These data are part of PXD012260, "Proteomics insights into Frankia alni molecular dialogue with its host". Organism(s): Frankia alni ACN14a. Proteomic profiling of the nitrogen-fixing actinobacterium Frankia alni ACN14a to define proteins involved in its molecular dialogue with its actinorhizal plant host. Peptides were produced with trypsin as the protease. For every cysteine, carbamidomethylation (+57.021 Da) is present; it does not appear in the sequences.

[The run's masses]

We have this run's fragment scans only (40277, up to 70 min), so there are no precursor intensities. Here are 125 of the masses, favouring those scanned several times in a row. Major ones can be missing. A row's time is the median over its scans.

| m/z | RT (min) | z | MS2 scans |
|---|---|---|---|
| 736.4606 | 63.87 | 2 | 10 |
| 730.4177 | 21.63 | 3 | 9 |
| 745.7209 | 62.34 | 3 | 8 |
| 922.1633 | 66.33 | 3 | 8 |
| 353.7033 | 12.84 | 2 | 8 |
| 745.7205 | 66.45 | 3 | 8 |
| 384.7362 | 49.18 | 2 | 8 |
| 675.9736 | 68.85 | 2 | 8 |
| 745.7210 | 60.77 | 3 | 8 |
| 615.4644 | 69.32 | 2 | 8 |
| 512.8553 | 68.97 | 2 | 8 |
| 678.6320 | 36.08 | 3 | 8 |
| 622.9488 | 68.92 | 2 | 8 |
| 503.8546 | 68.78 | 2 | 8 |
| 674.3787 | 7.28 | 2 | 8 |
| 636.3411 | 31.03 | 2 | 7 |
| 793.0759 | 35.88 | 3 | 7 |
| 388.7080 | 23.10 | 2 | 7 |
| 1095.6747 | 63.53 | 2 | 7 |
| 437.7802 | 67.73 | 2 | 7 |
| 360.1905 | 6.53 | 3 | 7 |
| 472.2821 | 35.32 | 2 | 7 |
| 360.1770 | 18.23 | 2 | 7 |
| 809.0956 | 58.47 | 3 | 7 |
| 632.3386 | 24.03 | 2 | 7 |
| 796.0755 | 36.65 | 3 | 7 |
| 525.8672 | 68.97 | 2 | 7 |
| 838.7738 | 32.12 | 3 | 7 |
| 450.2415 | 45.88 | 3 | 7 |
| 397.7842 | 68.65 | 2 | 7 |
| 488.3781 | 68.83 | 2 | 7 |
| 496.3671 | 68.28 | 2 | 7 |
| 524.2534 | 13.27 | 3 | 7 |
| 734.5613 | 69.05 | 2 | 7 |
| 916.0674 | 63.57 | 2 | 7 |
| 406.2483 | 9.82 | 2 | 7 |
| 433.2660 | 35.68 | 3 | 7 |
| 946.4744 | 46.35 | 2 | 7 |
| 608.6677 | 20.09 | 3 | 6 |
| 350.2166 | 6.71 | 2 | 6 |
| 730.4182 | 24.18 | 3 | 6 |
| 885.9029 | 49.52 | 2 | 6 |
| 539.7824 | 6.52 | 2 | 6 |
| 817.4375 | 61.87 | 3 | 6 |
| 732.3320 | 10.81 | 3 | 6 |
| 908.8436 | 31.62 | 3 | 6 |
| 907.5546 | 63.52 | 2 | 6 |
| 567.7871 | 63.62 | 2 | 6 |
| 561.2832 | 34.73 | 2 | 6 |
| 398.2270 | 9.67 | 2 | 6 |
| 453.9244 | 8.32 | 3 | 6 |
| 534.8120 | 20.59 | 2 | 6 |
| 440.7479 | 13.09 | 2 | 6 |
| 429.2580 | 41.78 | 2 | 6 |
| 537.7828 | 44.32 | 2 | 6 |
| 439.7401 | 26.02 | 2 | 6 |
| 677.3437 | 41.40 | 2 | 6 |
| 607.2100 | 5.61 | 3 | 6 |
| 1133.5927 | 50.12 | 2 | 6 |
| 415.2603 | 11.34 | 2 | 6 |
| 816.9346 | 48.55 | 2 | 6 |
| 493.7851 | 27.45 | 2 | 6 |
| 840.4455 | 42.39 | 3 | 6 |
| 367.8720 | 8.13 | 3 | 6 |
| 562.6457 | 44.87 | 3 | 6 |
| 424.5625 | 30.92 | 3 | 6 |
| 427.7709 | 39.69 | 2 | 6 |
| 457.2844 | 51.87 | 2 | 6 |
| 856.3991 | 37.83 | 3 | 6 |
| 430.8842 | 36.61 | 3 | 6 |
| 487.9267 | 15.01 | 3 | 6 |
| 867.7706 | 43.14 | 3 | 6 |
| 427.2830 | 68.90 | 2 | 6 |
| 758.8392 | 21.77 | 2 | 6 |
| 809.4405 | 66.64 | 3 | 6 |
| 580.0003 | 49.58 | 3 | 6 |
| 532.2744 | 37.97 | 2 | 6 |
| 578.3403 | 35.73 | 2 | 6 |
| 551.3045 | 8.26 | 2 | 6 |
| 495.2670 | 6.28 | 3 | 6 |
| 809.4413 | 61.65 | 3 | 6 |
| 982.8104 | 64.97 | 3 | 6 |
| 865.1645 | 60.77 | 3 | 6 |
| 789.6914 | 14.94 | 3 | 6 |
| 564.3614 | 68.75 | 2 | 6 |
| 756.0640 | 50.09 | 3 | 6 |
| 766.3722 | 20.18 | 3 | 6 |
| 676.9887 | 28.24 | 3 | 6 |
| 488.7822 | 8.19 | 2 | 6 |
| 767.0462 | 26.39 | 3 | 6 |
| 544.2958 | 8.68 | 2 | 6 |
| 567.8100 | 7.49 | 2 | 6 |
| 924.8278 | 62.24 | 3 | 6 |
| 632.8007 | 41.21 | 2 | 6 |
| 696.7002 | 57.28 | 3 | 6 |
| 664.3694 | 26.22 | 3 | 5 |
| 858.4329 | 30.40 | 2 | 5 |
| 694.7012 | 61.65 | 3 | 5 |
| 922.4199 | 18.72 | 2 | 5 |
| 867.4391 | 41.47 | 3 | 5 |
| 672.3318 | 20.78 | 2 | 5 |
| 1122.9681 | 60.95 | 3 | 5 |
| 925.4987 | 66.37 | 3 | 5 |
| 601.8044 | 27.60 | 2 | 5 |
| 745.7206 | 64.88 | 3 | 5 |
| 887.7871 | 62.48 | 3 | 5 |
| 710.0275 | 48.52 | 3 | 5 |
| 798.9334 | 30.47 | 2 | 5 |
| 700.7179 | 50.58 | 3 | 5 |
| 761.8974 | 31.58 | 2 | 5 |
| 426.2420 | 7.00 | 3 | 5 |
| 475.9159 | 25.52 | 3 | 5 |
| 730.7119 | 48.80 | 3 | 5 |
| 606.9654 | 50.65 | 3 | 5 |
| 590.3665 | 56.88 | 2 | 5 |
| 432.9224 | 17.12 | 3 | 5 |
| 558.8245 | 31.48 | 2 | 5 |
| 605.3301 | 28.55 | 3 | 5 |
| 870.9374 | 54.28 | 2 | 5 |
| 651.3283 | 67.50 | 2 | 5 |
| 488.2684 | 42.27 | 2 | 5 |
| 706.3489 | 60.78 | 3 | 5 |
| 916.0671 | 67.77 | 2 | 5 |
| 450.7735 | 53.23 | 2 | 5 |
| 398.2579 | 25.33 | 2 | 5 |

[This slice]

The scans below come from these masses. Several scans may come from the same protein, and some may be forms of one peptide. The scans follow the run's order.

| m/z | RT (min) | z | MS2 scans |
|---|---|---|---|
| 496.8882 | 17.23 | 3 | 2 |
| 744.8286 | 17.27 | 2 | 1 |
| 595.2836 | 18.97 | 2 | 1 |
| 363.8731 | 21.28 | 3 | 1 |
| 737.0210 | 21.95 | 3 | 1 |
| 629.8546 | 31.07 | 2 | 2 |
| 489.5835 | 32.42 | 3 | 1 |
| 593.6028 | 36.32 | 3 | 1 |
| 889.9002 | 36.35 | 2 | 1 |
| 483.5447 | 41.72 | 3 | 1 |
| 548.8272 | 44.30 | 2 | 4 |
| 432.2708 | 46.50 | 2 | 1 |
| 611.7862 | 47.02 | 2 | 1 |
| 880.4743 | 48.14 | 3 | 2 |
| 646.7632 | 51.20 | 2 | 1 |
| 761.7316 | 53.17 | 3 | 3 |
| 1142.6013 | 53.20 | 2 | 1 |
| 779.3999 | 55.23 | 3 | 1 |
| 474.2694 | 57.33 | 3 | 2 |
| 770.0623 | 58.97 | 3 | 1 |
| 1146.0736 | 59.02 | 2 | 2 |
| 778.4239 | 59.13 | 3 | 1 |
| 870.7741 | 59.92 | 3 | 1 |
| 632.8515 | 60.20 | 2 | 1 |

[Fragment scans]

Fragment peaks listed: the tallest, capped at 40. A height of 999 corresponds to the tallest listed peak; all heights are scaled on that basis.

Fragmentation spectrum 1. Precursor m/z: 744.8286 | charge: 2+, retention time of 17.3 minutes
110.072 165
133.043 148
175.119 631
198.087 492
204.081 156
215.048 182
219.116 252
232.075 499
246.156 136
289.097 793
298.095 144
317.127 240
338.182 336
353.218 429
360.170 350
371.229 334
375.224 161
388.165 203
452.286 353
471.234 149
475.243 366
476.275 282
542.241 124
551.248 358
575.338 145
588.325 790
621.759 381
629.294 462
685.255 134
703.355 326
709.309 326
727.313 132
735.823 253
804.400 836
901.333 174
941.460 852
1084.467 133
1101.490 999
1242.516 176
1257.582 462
Peak identities: 110.072 -> immonium H | 133.043 -> immonium C(cam) | 175.119 -> y(1) | 204.081 -> a(2) | 232.075 -> b(2) | 289.097 -> b(3) | 298.095 -> internal-CH | 317.127 -> internal-CGV | 338.182 -> y(2) | 360.170 -> a(4) | 388.165 -> b(4) | 471.234 -> y(7)^2 | 475.243 -> y(3) | 542.241 -> y(8)-18^2 | 551.248 -> y(8)^2 | 588.325 -> y(4) | 629.294 -> y(10)^2 | 685.255 -> b(6) | 703.355 -> y(5) | 709.309 -> y(11)^2 | 735.823 -> parent-18^2 | 804.400 -> y(6) | 901.333 -> b(8) | 941.460 -> y(7) | 1084.467 -> y(8)-17 | 1101.490 -> y(8) | 1257.582 -> y(10)
Candidate: ACGVCHTDLHYR [99%]
From: NAD/mycothiol-dependent formaldehyde dehydrogenase (MD-FALDH) (FRAAL2245, Q0RNJ4)

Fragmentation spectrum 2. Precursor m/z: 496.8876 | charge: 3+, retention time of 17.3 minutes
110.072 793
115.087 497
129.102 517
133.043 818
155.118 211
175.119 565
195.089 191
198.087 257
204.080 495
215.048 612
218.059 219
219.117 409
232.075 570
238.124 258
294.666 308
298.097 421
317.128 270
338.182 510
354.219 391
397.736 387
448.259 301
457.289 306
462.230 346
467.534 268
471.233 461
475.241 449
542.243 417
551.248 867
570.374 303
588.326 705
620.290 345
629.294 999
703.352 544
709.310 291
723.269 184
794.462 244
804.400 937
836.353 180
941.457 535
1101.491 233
Same neutral mass as scan 1, at another charge and at about the same time. Shared peaks include scan 1's y(5), y(6), y(7), y(7)^2, y(8), y(8)^2, y(10)^2 and y(11)^2.
Peak identities: 110.072 -> immonium H | 133.043 -> immonium C(cam) | 175.119 -> y(1) | 204.080 -> a(2) | 218.059 -> internal-CG | 232.075 -> b(2) | 238.124 -> y(3)^2 | 294.666 -> y(4)^2 | 298.097 -> internal-CH | 317.128 -> internal-CGV | 338.182 -> y(2) | 462.230 -> y(7)-18^2 | 471.233 -> y(7)^2 | 475.241 -> y(3) | 542.243 -> y(8)-18^2 | 551.248 -> y(8)^2 | 588.326 -> y(4) | 620.290 -> y(10)-18^2 | 629.294 -> y(10)^2 | 703.352 -> y(5) | 709.310 -> y(11)^2 | 804.400 -> y(6) | 941.457 -> y(7) | 1101.491 -> y(8)
Candidate: ACGVCHTDLHYR [99%]
From: NAD/mycothiol-dependent formaldehyde dehydrogenase (MD-FALDH) (FRAAL2245, Q0RNJ4)

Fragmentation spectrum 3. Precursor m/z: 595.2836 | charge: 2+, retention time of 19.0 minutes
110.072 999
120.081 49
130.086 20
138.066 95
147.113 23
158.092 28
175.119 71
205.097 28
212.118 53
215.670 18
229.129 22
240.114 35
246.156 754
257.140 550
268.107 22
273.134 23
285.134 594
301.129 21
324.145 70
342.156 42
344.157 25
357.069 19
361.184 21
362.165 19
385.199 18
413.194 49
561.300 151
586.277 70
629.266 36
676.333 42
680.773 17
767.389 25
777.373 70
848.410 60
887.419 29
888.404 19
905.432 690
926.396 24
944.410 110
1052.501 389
Peak identities: 110.072 -> immonium H | 120.081 -> immonium F | 158.092 -> y(1)-17 | 175.119 -> y(1) | 205.097 -> internal-FG | 229.129 -> y(2)-17 | 246.156 -> y(2) | 257.140 -> a(2) | 285.134 -> b(2) | 324.145 -> b(3)-18 | 342.156 -> b(3) | 344.157 -> y(3)-17 | 361.184 -> y(3) | 385.199 -> a(4) | 413.194 -> b(4) | 561.300 -> y(5) | 586.277 -> parent-18^2 | 629.266 -> b(6) | 676.333 -> y(6) | 777.373 -> y(7) | 848.410 -> y(8) | 887.419 -> y(9)-18 | 888.404 -> y(9)-17 | 905.432 -> y(9) | 926.396 -> b(9)-18 | 944.410 -> b(9) | 1052.501 -> y(10)
Candidate: HFGATDTVDAR [99%]
From: NAD/mycothiol-dependent formaldehyde dehydrogenase (MD-FALDH) (FRAAL2245, Q0RNJ4)

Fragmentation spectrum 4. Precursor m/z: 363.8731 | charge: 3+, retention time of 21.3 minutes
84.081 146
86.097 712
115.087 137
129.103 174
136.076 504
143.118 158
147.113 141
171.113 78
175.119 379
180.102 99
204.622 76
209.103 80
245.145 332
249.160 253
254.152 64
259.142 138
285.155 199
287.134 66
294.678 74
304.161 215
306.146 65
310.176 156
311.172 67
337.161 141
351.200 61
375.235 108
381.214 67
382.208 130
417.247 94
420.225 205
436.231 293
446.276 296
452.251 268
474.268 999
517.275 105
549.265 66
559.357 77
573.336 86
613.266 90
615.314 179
Peak identities: 84.081 -> immonium K-17 | 86.097 -> immonium L/I | 136.076 -> immonium Y | 143.118 -> internal-GL-28 | 171.113 -> internal-GL | 175.119 -> y(1) | 254.152 -> internal-PVG | 259.142 -> b(5)^2 | 287.134 -> y(2)-17 | 304.161 -> y(2) | 417.247 -> y(3) | 420.225 -> b(4) | 474.268 -> y(4) | 517.275 -> b(5) | 573.336 -> y(5)
Candidate: YKGAPVGLER [99%]
From: NAD/mycothiol-dependent formaldehyde dehydrogenase (MD-FALDH) (FRAAL2245, Q0RNJ4)

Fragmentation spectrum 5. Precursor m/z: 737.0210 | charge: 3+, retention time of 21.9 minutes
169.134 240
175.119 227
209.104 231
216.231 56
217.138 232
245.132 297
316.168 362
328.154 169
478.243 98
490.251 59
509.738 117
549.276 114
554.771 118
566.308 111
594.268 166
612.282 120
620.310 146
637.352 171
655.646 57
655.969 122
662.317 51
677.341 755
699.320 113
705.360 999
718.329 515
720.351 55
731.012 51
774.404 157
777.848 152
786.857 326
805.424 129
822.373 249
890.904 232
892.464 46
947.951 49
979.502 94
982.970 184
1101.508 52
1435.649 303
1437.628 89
Peak identities: 175.119 -> y(1) | 209.104 -> internal-HA | 217.138 -> a(2) | 245.132 -> b(2) | 316.168 -> b(3) | 478.243 -> y(4) | 490.251 -> y(10)^2 | 549.276 -> y(5) | 554.771 -> y(11)^2 | 566.308 -> b(5) | 612.282 -> y(12)^2 | 620.310 -> y(6) | 637.352 -> b(6) | 655.646 -> y(19)^3 | 677.341 -> y(7) | 699.320 -> y(20)^3 | 718.329 -> y(14)^2 | 731.012 -> parent-18^3 | 774.404 -> b(7) | 777.848 -> y(15)-18^2 | 786.857 -> y(15)^2 | 805.424 -> y(8) | 822.373 -> y(16)^2 | 890.904 -> y(17)^2 | 892.464 -> y(9) | 979.502 -> y(10) | 982.970 -> y(19)^2 | 1101.508 -> b(10) | 1435.649 -> y(14)
Candidate: LMAIHAHPDDESSKGAATMAR [99%]
From: Mycothiol S-conjugate amidase (mca, Q0RCI9)

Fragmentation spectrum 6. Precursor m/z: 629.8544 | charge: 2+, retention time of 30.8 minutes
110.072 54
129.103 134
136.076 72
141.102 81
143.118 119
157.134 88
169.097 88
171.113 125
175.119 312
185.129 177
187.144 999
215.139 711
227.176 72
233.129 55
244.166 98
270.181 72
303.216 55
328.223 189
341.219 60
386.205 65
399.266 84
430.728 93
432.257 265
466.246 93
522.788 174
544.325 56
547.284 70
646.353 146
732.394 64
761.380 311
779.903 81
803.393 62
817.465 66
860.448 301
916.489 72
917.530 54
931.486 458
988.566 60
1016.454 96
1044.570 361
Peak identities: 129.103 -> y(1)-18 | 143.118 -> internal-AV-28 | 157.134 -> internal-IA-28 | 171.113 -> internal-AV | 185.129 -> internal-IA | 187.144 -> a(2) | 215.139 -> b(2) | 227.176 -> internal-II | 303.216 -> y(2) | 328.223 -> b(3) | 430.728 -> y(7)^2 | 432.257 -> y(3) | 466.246 -> y(8)^2 | 522.788 -> y(9)^2 | 547.284 -> y(4) | 646.353 -> y(5) | 761.380 -> y(6) | 860.448 -> y(7) | 931.486 -> y(8) | 1044.570 -> y(9)
Candidate: TIIAVDVDERK [99%]
From: NAD/mycothiol-dependent formaldehyde dehydrogenase (MD-FALDH) (FRAAL2245, Q0RNJ4)

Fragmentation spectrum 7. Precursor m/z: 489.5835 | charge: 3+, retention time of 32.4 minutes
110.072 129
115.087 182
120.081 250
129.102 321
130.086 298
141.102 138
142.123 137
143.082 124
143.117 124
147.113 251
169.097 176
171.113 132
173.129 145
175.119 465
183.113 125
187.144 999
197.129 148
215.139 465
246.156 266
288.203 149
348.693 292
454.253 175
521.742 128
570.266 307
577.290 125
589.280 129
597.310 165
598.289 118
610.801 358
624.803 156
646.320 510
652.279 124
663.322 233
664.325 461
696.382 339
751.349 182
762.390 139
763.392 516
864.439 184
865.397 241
Peak identities: 110.072 -> immonium H | 175.119 -> y(1) | 187.144 -> a(2) | 197.129 -> b(2)-18 | 215.139 -> b(2) | 521.742 -> y(9)^2 | 570.266 -> y(10)^2 | 597.310 -> y(5)
Candidate: TILPAMQDHGVER [90%]
From: Nucleoside-diphosphate-sugar epimerases (FRAAL4004, Q0RIM2)

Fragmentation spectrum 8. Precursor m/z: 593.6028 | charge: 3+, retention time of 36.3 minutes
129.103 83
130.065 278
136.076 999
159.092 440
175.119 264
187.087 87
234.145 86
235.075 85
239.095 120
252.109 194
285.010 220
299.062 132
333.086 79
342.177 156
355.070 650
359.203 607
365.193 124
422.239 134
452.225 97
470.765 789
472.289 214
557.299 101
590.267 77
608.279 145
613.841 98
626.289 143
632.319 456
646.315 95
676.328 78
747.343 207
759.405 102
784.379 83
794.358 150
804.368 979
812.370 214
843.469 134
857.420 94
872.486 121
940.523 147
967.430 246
Peak identities: 136.076 -> immonium Y | 159.092 -> immonium W | 175.119 -> y(1) | 252.109 -> b(3) | 333.086 -> internal-GDC | 342.177 -> y(3)-17 | 359.203 -> y(3) | 365.193 -> b(4) | 452.225 -> b(5) | 472.289 -> y(4) | 608.279 -> b(7)-18 | 626.289 -> b(7) | 632.319 -> y(5) | 747.343 -> y(6) | 784.379 -> a(8) | 794.358 -> b(8)-18 | 804.368 -> y(7) | 812.370 -> b(8) | 967.430 -> y(8)
Candidate: GGHLSSSWYGDCLPSR [99%]
From: NAD/mycothiol-dependent formaldehyde dehydrogenase (MD-FALDH) (FRAAL2245, Q0RNJ4)

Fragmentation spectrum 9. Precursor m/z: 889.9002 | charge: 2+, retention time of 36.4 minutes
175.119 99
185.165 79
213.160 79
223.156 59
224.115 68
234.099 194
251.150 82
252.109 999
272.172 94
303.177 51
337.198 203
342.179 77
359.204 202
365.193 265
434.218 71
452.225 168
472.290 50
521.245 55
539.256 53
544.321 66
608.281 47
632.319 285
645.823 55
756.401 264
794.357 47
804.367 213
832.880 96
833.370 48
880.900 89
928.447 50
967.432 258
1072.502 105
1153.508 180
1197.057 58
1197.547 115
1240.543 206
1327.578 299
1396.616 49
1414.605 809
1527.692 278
The same neutral mass as scan 8, in a different charge state and at about the same time. Recurring here: scan 8's b(4), b(5), y(1), y(3), y(4), y(5), y(7) and y(8).
Peak identities: 175.119 -> y(1) | 223.156 -> internal-HL-28 | 224.115 -> a(3) | 234.099 -> b(3)-18 | 251.150 -> internal-HL | 252.109 -> b(3) | 337.198 -> a(4) | 342.179 -> y(3)-17 | 359.204 -> y(3) | 365.193 -> b(4) | 434.218 -> b(5)-18 | 452.225 -> b(5) | 472.290 -> y(4) | 521.245 -> b(6)-18 | 539.256 -> b(6) | 608.281 -> b(7)-18 | 632.319 -> y(5) | 794.357 -> b(8)-18 | 804.367 -> y(7) | 832.880 -> y(14)^2 | 880.900 -> parent-18^2 | 967.432 -> y(8) | 1153.508 -> y(9) | 1240.543 -> y(10) | 1327.578 -> y(11) | 1414.605 -> y(12) | 1527.692 -> y(13)
Candidate: GGHLSSSWYGDCLPSR [99%]
From: NAD/mycothiol-dependent formaldehyde dehydrogenase (MD-FALDH) (FRAAL2245, Q0RNJ4)

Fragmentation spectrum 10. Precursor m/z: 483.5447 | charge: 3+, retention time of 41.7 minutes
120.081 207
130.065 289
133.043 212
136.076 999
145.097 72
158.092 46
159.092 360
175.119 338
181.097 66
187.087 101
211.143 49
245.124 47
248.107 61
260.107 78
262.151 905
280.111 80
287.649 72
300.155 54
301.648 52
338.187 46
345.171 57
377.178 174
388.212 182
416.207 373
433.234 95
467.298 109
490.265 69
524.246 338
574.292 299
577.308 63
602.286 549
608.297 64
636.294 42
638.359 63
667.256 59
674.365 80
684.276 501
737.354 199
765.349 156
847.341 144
Peak identities: 120.081 -> immonium F | 133.043 -> immonium C(cam) | 136.076 -> immonium Y | 158.092 -> y(1)-17 | 159.092 -> immonium W | 175.119 -> y(1) | 245.124 -> y(2)-17 | 260.107 -> internal-GMA | 262.151 -> y(2) | 301.648 -> b(5)^2 | 345.171 -> b(3) | 377.178 -> y(3) | 388.212 -> a(4) | 416.207 -> b(4) | 524.246 -> y(4) | 574.292 -> a(5) | 602.286 -> b(5) | 667.256 -> y(5)-17 | 684.276 -> y(5) | 737.354 -> a(6) | 765.349 -> b(6) | 847.341 -> y(6)
Candidate: RGMAWYCFDSR [99%]
From: NAD/mycothiol-dependent formaldehyde dehydrogenase (MD-FALDH) (FRAAL2245, Q0RNJ4)

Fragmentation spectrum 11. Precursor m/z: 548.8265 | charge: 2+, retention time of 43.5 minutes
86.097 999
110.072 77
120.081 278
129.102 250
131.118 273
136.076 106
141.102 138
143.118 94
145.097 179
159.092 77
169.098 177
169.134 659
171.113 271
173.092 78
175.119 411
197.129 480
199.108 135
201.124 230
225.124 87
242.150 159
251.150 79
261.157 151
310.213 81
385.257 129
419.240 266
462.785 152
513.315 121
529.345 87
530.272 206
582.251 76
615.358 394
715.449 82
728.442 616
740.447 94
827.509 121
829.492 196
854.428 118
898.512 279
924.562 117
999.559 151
Peak identities: 86.097 -> immonium L/I | 145.097 -> a(2) | 173.092 -> b(2) | 175.119 -> y(1) | 242.150 -> a(3) | 310.213 -> internal-PVL | 462.785 -> y(9)^2 | 615.358 -> y(6) | 728.442 -> y(7) | 827.509 -> y(8) | 924.562 -> y(9)
Candidate: TAPVLGVNLGR [99%]
From: NAD kinase (nadK, Q0RK76)

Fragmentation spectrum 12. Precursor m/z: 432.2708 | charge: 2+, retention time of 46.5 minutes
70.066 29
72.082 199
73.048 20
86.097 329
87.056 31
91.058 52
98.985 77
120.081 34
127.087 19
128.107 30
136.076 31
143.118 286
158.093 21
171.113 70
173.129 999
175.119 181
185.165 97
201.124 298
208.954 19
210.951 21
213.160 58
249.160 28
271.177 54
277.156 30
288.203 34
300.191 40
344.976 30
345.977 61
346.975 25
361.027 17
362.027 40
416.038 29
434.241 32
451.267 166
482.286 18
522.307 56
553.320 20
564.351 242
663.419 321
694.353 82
Peak identities: 72.082 -> immonium V | 86.097 -> immonium L/I | 136.076 -> immonium Y | 158.093 -> y(1)-17 | 173.129 -> a(2) | 175.119 -> y(1) | 185.165 -> internal-IV-28 | 201.124 -> b(2) | 213.160 -> internal-IV | 249.160 -> internal-LY-28 | 271.177 -> y(2)-17 | 277.156 -> internal-LY | 288.203 -> y(2) | 300.191 -> b(3) | 434.241 -> y(3)-17 | 451.267 -> y(3) | 564.351 -> y(4) | 663.419 -> y(5)
Candidate: SIVLYLR [99%]
From: 3-demethylubiquinone-9 3-O-methyltransferase (FRAAL0024, Q0RUN2)

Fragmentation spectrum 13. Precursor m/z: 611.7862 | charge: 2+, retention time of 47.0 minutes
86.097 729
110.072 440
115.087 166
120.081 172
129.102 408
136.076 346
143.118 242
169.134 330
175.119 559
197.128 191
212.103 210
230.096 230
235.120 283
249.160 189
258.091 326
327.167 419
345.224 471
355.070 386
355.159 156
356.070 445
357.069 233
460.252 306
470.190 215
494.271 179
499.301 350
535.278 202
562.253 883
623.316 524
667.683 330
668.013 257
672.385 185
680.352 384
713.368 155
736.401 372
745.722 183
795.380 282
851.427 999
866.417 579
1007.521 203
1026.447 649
Peak identities: 120.081 -> immonium F | 169.134 -> a(2) | 175.119 -> y(1) | 197.128 -> b(2) | 494.271 -> y(4) | 562.253 -> y(9)^2 | 680.352 -> y(5) | 795.380 -> y(6) | 866.417 -> y(7) | 1026.447 -> y(8)
Candidate: VPCADWFATR [99%]
From: Mycothiol S-conjugate amidase (mca, Q0RCI9)

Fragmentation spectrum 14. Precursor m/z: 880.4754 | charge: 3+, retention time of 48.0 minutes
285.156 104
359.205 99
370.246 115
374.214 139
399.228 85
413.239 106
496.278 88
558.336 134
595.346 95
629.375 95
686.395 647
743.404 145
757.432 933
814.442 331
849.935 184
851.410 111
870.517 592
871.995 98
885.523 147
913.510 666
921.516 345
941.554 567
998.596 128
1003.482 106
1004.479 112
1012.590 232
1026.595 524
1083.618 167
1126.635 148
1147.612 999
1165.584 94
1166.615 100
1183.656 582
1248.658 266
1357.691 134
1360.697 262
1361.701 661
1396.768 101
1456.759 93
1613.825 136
Peak identities: 374.214 -> y(4) | 558.336 -> y(6) | 629.375 -> y(7) | 686.395 -> y(8) | 743.404 -> b(7) | 757.432 -> y(9) | 814.442 -> b(8) | 849.935 -> b(18)^2 | 870.517 -> y(10) | 913.510 -> b(9) | 941.554 -> y(11) | 998.596 -> a(10) | 1012.590 -> y(12) | 1026.595 -> b(10) | 1083.618 -> b(11) | 1126.635 -> y(13) | 1183.656 -> y(14) | 1357.691 -> b(14) | 1396.768 -> y(17) | 1456.759 -> b(15) | 1613.825 -> y(19)
Candidate: VTRGETVAVIGCGGVGNAAIAGAAIAGAR [99%]
From: NAD/mycothiol-dependent formaldehyde dehydrogenase (MD-FALDH) (FRAAL2245, Q0RNJ4)

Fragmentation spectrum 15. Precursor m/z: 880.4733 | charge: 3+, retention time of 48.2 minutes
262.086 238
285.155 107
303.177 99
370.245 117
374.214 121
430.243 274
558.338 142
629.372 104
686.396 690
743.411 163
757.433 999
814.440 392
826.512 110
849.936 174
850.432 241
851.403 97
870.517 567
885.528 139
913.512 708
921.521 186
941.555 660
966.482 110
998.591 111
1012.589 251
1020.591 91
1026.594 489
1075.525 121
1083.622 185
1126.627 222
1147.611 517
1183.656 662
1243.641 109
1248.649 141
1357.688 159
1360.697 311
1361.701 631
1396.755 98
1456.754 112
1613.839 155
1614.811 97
The same precursor as scan 14 and at about the same time. Recurring here: scan 14's y(9), y(10), y(11), y(12), y(13), y(14), y(17) and y(19).
Peak identities: 303.177 -> y(3) | 374.214 -> y(4) | 558.338 -> y(6) | 629.372 -> y(7) | 686.396 -> y(8) | 743.411 -> b(7) | 757.433 -> y(9) | 814.440 -> b(8) | 849.936 -> b(18)^2 | 850.432 -> b(18)^2 M+1 | 870.517 -> y(10) | 913.512 -> b(9) | 941.555 -> y(11) | 1012.589 -> y(12) | 1026.594 -> b(10) | 1083.622 -> b(11) | 1126.627 -> y(13) | 1183.656 -> y(14) | 1243.641 -> b(12) | 1357.688 -> b(14) | 1396.755 -> y(17) | 1456.754 -> b(15) | 1613.839 -> y(19)
Candidate: VTRGETVAVIGCGGVGNAAIAGAAIAGAR [99%]
From: NAD/mycothiol-dependent formaldehyde dehydrogenase (MD-FALDH) (FRAAL2245, Q0RNJ4)

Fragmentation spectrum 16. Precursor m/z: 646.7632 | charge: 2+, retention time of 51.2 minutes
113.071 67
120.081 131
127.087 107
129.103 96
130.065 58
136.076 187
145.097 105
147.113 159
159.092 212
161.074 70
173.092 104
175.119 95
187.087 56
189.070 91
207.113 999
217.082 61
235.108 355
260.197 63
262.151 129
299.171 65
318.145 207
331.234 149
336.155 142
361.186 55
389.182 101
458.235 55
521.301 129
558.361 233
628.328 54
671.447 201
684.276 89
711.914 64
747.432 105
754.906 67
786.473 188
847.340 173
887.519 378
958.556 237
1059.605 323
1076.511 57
Compared with scan 10, this peptide measures about 156.10 Da lighter. Recurring here: that scan's y(1), y(2), y(5) and y(6). Moved by the same mass: that scan's b(3) to 189.070 (b(2) here).
Peak identities: 120.081 -> immonium F | 136.076 -> immonium Y | 159.092 -> immonium W | 161.074 -> a(2) | 175.119 -> y(1) | 189.070 -> b(2) | 262.151 -> y(2) | 684.276 -> y(5) | 847.340 -> y(6)
Candidate: GMAWYCFDSR [99%]
From: NAD/mycothiol-dependent formaldehyde dehydrogenase (MD-FALDH) (FRAAL2245, Q0RNJ4)
Looks chimeric with: SFTATDLGGIAIK, charge 2, m/z 647.36; its peaks: 147.113 -> y(1) | 235.108 -> b(2) | 260.197 -> y(2) | 331.234 -> y(3) | 336.155 -> b(3) | 558.361 -> y(6) | 671.447 -> y(7) | 786.473 -> y(8) | 887.519 -> y(9) | 958.556 -> y(10) | 1059.605 -> y(11)

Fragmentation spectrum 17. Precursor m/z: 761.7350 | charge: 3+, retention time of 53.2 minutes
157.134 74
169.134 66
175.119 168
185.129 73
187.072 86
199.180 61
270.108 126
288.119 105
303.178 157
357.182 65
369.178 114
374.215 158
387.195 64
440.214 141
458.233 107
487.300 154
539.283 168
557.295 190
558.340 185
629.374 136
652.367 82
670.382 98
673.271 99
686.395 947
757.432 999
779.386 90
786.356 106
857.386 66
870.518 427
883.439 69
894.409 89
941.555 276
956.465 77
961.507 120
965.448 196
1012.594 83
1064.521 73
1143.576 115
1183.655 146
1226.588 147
Compared with scan 15, the neutral mass is about 356.21 Da lighter. The peaks in common include that scan's y(6), y(7), y(8), y(9), y(10), y(11), y(12) and y(14). Moved by the same mass: scan 15's b(9) to 557.295 (b(6) here), b(10) to 670.382 (b(7) here).
Peak identities: 157.134 -> internal-AI-28 | 175.119 -> y(1) | 185.129 -> internal-AI | 187.072 -> b(2) | 270.108 -> b(3)-18 | 288.119 -> b(3) | 303.178 -> y(3) | 369.178 -> b(4)-18 | 374.215 -> y(4) | 440.214 -> b(5)-18 | 487.300 -> y(5) | 539.283 -> b(6)-18 | 557.295 -> b(6) | 558.340 -> y(6) | 629.374 -> y(7) | 652.367 -> b(7)-18 | 670.382 -> b(7) | 686.395 -> y(8) | 757.432 -> y(9) | 870.518 -> y(10) | 941.555 -> y(11) | 1012.594 -> y(12) | 1183.655 -> y(14)
Candidate: GETVAVIGCGGVGNAAIAGAAIAGAR [99%]
From: NAD/mycothiol-dependent formaldehyde dehydrogenase (MD-FALDH) (FRAAL2245, Q0RNJ4)

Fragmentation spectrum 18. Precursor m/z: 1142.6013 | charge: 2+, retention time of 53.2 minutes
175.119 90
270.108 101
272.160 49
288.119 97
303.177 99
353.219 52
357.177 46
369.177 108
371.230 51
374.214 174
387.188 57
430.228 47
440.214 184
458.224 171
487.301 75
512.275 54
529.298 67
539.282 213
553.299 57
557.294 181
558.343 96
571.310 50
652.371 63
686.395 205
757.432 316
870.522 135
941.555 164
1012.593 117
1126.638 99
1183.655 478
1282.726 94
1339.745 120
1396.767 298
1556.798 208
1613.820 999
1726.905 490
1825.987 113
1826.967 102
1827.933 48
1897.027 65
Peak identities: 175.119 -> y(1) | 270.108 -> b(3)-18 | 272.160 -> internal-TVA | 288.119 -> b(3) | 303.177 -> y(3) | 369.177 -> b(4)-18 | 371.230 -> internal-TVAV | 374.214 -> y(4) | 387.188 -> b(4) | 430.228 -> a(5) | 440.214 -> b(5)-18 | 458.224 -> b(5) | 487.301 -> y(5) | 529.298 -> a(6) | 539.282 -> b(6)-18 | 557.294 -> b(6) | 652.371 -> b(7)-18 | 686.395 -> y(8) | 757.432 -> y(9) | 870.522 -> y(10) | 941.555 -> y(11) | 1012.593 -> y(12) | 1126.638 -> y(13) | 1183.655 -> y(14) | 1282.726 -> y(15) | 1339.745 -> y(16) | 1396.767 -> y(17) | 1556.798 -> y(18) | 1613.820 -> y(19) | 1726.905 -> y(20) | 1825.987 -> y(21)
Candidate: GETVAVIGCGGVGNAAIAGAAIAGAR selected as M+1 [99%]
From: NAD/mycothiol-dependent formaldehyde dehydrogenase (MD-FALDH) (FRAAL2245, Q0RNJ4)

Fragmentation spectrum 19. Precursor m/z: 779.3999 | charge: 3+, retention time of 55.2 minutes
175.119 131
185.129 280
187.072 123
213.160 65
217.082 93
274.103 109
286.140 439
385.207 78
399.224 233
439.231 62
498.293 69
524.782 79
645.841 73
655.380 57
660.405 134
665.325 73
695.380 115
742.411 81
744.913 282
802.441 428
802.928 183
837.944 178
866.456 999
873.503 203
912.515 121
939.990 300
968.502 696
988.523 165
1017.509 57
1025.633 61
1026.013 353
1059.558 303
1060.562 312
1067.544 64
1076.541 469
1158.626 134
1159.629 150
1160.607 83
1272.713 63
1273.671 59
Peak identities: 175.119 -> y(1) | 185.129 -> b(2) | 187.072 -> internal-AD | 213.160 -> internal-VI | 217.082 -> internal-TD | 274.103 -> internal-TDG | 286.140 -> internal-ADV | 385.207 -> internal-ADVV | 439.231 -> y(3) | 524.782 -> y(9)^2 | 645.841 -> y(11)^2 | 665.325 -> y(5) | 695.380 -> y(12)^2 | 744.913 -> y(13)^2 | 837.944 -> y(15)^2 | 866.456 -> y(16)^2 | 939.990 -> y(17)^2 | 968.502 -> y(18)^2 | 1017.509 -> y(19)-17^2 | 1026.013 -> y(19)^2 | 1076.541 -> y(20)^2
Candidate: ALTDGFGADVVIEAVGRPETYR [99%]
From: NAD/mycothiol-dependent formaldehyde dehydrogenase (MD-FALDH) (FRAAL2245, Q0RNJ4)

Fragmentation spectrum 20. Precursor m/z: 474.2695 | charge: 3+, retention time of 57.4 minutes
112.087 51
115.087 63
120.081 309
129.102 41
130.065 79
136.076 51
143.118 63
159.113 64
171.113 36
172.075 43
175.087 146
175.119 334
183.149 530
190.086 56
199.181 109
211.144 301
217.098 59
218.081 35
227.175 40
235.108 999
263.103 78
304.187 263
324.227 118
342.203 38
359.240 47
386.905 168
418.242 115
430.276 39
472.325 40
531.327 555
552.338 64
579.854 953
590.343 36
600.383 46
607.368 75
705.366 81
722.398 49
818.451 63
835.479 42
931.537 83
Peak identities: 112.087 -> immonium R-17 | 120.081 -> immonium F | 136.076 -> immonium Y | 175.119 -> y(1) | 183.149 -> internal-PI-28 | 199.181 -> internal-IL-28 | 211.144 -> internal-PI | 227.175 -> internal-IL | 235.108 -> a(2) | 263.103 -> b(2) | 304.187 -> y(4)^2 | 324.227 -> internal-PIL | 342.203 -> internal-LID | 386.905 -> y(9)^3 | 418.242 -> y(6)^2 | 531.327 -> y(8)^2 | 552.338 -> internal-PILID | 579.854 -> y(9)^2 | 590.343 -> y(4)-17 | 607.368 -> y(4) | 705.366 -> y(5)-17 | 722.398 -> y(5) | 818.451 -> y(6)-17 | 835.479 -> y(6) | 931.537 -> y(7)-17
Candidate: DFPILIDLYRR [99%]
From: NAD/mycothiol-dependent formaldehyde dehydrogenase (MD-FALDH) (FRAAL2245, Q0RNJ4)

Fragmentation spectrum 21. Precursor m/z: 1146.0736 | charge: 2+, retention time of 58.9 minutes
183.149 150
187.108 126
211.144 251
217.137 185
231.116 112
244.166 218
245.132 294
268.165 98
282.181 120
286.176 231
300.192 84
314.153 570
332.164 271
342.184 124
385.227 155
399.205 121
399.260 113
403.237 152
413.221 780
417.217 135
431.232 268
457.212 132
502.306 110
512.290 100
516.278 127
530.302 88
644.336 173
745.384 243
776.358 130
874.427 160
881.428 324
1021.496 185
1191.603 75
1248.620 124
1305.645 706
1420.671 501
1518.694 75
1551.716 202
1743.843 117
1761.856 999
Peak identities: 183.149 -> internal-PL-28 | 187.108 -> internal-SV | 211.144 -> internal-PL | 217.137 -> a(2) | 244.166 -> y(2) | 245.132 -> b(2) | 268.165 -> internal-SVV-18 | 282.181 -> internal-LSV-18 | 286.176 -> internal-SVV | 300.192 -> internal-LSV | 314.153 -> b(3)-18 | 332.164 -> b(3) | 342.184 -> internal-PLM | 399.260 -> internal-LSVV | 403.237 -> a(4) | 413.221 -> b(4)-18 | 431.232 -> b(4) | 502.306 -> a(5) | 512.290 -> b(5)-18 | 516.278 -> y(6) | 530.302 -> b(5) | 644.336 -> y(8) | 745.384 -> y(9) | 874.427 -> y(10) | 1021.496 -> y(11) | 1191.603 -> y(13) | 1248.620 -> y(14) | 1305.645 -> y(15) | 1743.843 -> y(19)-17
Candidate: MLSVVPLMNGGGLFETGAGGSAPK selected as M+1 [90%]
From: Isocitrate dehydrogenase [NADP] (icd, Q0RKL6)

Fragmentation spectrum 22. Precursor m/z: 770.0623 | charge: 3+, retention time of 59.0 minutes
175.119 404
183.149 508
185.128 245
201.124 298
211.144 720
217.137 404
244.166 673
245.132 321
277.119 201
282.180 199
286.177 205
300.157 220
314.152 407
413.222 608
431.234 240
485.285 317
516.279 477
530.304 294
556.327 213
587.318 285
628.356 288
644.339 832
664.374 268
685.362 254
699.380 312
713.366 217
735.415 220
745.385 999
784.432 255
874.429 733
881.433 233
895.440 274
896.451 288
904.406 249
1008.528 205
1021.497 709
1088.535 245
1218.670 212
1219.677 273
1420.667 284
Peak identities: none made
Candidate: no confident match

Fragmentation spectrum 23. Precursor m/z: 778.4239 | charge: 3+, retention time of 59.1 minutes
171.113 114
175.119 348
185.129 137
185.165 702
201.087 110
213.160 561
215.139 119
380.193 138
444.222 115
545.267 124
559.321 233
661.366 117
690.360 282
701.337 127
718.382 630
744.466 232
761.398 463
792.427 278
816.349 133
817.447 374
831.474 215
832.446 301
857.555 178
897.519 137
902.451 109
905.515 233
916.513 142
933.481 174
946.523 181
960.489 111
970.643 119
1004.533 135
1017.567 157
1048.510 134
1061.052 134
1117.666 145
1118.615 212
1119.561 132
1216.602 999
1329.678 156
Peak identities: 175.119 -> y(1) | 185.129 -> internal-IA | 185.165 -> a(2) | 201.087 -> internal-AE | 213.160 -> b(2) | 380.193 -> internal-LEH | 559.321 -> y(5) | 690.360 -> y(6) | 761.398 -> y(7) | 933.481 -> y(9) | 960.489 -> y(18)-17^2 | 1048.510 -> y(10) | 1061.052 -> y(20)^2 | 1117.666 -> b(10) | 1216.602 -> y(12) | 1329.678 -> y(13)
Candidate: VIIAEVLEHLPADTAAMAEIAR [99%]
From: 3-demethylubiquinone-9 3-O-methyltransferase (FRAAL0024, Q0RUN2)

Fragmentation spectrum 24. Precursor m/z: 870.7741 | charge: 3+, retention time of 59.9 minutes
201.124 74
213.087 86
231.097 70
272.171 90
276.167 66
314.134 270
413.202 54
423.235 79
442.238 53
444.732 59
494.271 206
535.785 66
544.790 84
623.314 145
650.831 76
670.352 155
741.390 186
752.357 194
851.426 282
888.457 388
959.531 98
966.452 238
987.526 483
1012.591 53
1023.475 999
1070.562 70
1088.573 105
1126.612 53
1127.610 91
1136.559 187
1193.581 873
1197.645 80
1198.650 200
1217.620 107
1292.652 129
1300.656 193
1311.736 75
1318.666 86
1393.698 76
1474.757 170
Peak identities: 201.124 -> internal-VT | 213.087 -> internal-TE-18 | 231.097 -> internal-TE | 276.167 -> y(2) | 423.235 -> y(3) | 442.238 -> b(4) | 444.732 -> b(8)^2 | 494.271 -> y(4) | 535.785 -> b(10)-18^2 | 544.790 -> b(10)^2 | 623.314 -> y(5) | 650.831 -> b(12)-18^2 | 670.352 -> b(6) | 741.390 -> b(7) | 752.357 -> y(6) | 851.426 -> y(7) | 888.457 -> b(8) | 959.531 -> a(9) | 966.452 -> y(8) | 987.526 -> b(9) | 1023.475 -> y(9) | 1070.562 -> b(10)-18 | 1088.573 -> b(10) | 1136.559 -> y(10) | 1193.581 -> y(11) | 1217.620 -> b(11) | 1292.652 -> y(12) | 1300.656 -> b(12)-18 | 1318.666 -> b(12) | 1393.698 -> y(13) | 1474.757 -> b(14)
Candidate: GRLDLDAFVTETVGIGDVEEAFTR [99%]
From: NAD/mycothiol-dependent formaldehyde dehydrogenase (MD-FALDH) (FRAAL2245, Q0RNJ4)

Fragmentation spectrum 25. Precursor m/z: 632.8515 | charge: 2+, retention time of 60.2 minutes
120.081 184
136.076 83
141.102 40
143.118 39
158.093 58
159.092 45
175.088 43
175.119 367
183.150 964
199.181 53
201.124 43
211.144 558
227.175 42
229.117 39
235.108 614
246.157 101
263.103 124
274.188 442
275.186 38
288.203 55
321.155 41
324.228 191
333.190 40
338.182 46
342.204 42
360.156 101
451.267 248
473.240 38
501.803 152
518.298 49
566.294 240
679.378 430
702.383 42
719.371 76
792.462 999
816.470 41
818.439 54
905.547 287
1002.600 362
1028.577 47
Compared with scan 20, this peptide measures about 156.10 Da lighter. Recurring here: that scan's b(2) and y(1). Shifted by that mass, divided by the ion's charge: that scan's y(4) to 451.267 (y(3) here), y(5) to 566.294 (y(4) here), y(6) to 679.378 (y(5) here), y(9)^2 to 501.803 (y(8)^2 here).
Peak identities: 120.081 -> immonium F | 136.076 -> immonium Y | 158.093 -> y(1)-17 | 175.119 -> y(1) | 183.150 -> internal-PI-28 | 199.181 -> internal-IL-28 | 201.124 -> internal-ID-28 | 211.144 -> internal-PI | 227.175 -> internal-IL | 229.117 -> internal-ID | 235.108 -> a(2) | 263.103 -> b(2) | 321.155 -> y(2)-17 | 324.228 -> internal-PIL | 338.182 -> y(2) | 342.204 -> internal-LID | 360.156 -> b(3) | 451.267 -> y(3) | 473.240 -> b(4) | 501.803 -> y(8)^2 | 566.294 -> y(4) | 679.378 -> y(5) | 792.462 -> y(6) | 905.547 -> y(7) | 1002.600 -> y(8)
Candidate: DFPILIDLYR [99%]
From: NAD/mycothiol-dependent formaldehyde dehydrogenase (MD-FALDH) (FRAAL2245, Q0RNJ4)
Looks chimeric with: LWEGVLAVPLVGTLDSAR, charge 3, m/z 632.69; its peaks: 246.157 -> y(2) | 333.190 -> y(3) | 719.371 -> y(7) | 818.439 -> y(8) | 1028.577 -> y(10)

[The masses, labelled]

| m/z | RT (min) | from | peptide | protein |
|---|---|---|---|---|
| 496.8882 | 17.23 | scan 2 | ACGVCHTDLHYR | NAD/mycothiol-dependent formaldehyde dehydrogenase (MD-FALDH) (Q0RNJ4) |
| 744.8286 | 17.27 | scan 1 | ACGVCHTDLHYR | NAD/mycothiol-dependent formaldehyde dehydrogenase (MD-FALDH) (Q0RNJ4) |
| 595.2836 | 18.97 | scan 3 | HFGATDTVDAR | NAD/mycothiol-dependent formaldehyde dehydrogenase (MD-FALDH) (Q0RNJ4) |
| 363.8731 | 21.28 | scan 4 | YKGAPVGLER | NAD/mycothiol-dependent formaldehyde dehydrogenase (MD-FALDH) (Q0RNJ4) |
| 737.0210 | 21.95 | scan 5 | LMAIHAHPDDESSKGAATMAR | mca |
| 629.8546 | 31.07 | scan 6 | TIIAVDVDERK | NAD/mycothiol-dependent formaldehyde dehydrogenase (MD-FALDH) (Q0RNJ4) |
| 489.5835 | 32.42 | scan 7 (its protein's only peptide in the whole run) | TILPAMQDHGVER | Nucleoside-diphosphate-sugar epimerases (Q0RIM2) (rests on one peptide) |
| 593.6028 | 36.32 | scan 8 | GGHLSSSWYGDCLPSR | NAD/mycothiol-dependent formaldehyde dehydrogenase (MD-FALDH) (Q0RNJ4) |
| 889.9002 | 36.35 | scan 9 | GGHLSSSWYGDCLPSR | NAD/mycothiol-dependent formaldehyde dehydrogenase (MD-FALDH) (Q0RNJ4) |
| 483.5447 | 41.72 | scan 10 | RGMAWYCFDSR | NAD/mycothiol-dependent formaldehyde dehydrogenase (MD-FALDH) (Q0RNJ4) |
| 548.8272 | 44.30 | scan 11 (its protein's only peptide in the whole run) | TAPVLGVNLGR | nadK (rests on one peptide) |
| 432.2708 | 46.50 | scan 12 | SIVLYLR | 3-demethylubiquinone-9 3-O-methyltransferase (Q0RUN2) |
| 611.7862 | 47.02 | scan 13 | VPCADWFATR | mca |
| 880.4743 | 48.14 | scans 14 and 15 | VTRGETVAVIGCGGVGNAAIAGAAIAGAR | NAD/mycothiol-dependent formaldehyde dehydrogenase (MD-FALDH) (Q0RNJ4) |
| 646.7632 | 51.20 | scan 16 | GMAWYCFDSR | NAD/mycothiol-dependent formaldehyde dehydrogenase (MD-FALDH) (Q0RNJ4) |
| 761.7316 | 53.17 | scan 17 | GETVAVIGCGGVGNAAIAGAAIAGAR | NAD/mycothiol-dependent formaldehyde dehydrogenase (MD-FALDH) (Q0RNJ4) |
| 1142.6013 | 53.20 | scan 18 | GETVAVIGCGGVGNAAIAGAAIAGAR selected as M+1 | NAD/mycothiol-dependent formaldehyde dehydrogenase (MD-FALDH) (Q0RNJ4) |
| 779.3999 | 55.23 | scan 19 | ALTDGFGADVVIEAVGRPETYR | NAD/mycothiol-dependent formaldehyde dehydrogenase (MD-FALDH) (Q0RNJ4) |
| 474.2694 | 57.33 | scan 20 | DFPILIDLYRR | NAD/mycothiol-dependent formaldehyde dehydrogenase (MD-FALDH) (Q0RNJ4) |
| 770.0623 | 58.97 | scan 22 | unknown | - |
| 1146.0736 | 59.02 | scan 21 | MLSVVPLMNGGGLFETGAGGSAPK selected as M+1 | icd |
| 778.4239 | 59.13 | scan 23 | VIIAEVLEHLPADTAAMAEIAR | 3-demethylubiquinone-9 3-O-methyltransferase (Q0RUN2) |
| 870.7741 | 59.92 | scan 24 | GRLDLDAFVTETVGIGDVEEAFTR | NAD/mycothiol-dependent formaldehyde dehydrogenase (MD-FALDH) (Q0RNJ4) |
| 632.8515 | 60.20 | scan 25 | DFPILIDLYR | NAD/mycothiol-dependent formaldehyde dehydrogenase (MD-FALDH) (Q0RNJ4) |

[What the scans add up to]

- Scans 1, 2, 3, 4, 6, 8, 9, 10, 14, 15, 16, 17, 18, 19, 20, 24 and 25: 13 peptides of NAD/mycothiol-dependent formaldehyde dehydrogenase (MD-FALDH) (FRAAL2245, Q0RNJ4). These scans cover residues 4-13, 30-41, 93-103, 169-208, 214-224, 234-255 and 290-340 of its 353 residues.
- Scans 5 and 13: 2 peptides of Mycothiol S-conjugate amidase (mca, Q0RCI9). These scans cover residues 115-135 and 336-345 of its 400 residues.
- Scans 12 and 23: 2 peptides of 3-demethylubiquinone-9 3-O-methyltransferase (FRAAL0024, Q0RUN2). These scans cover residues 90-111 and 228-234 of its 243 residues.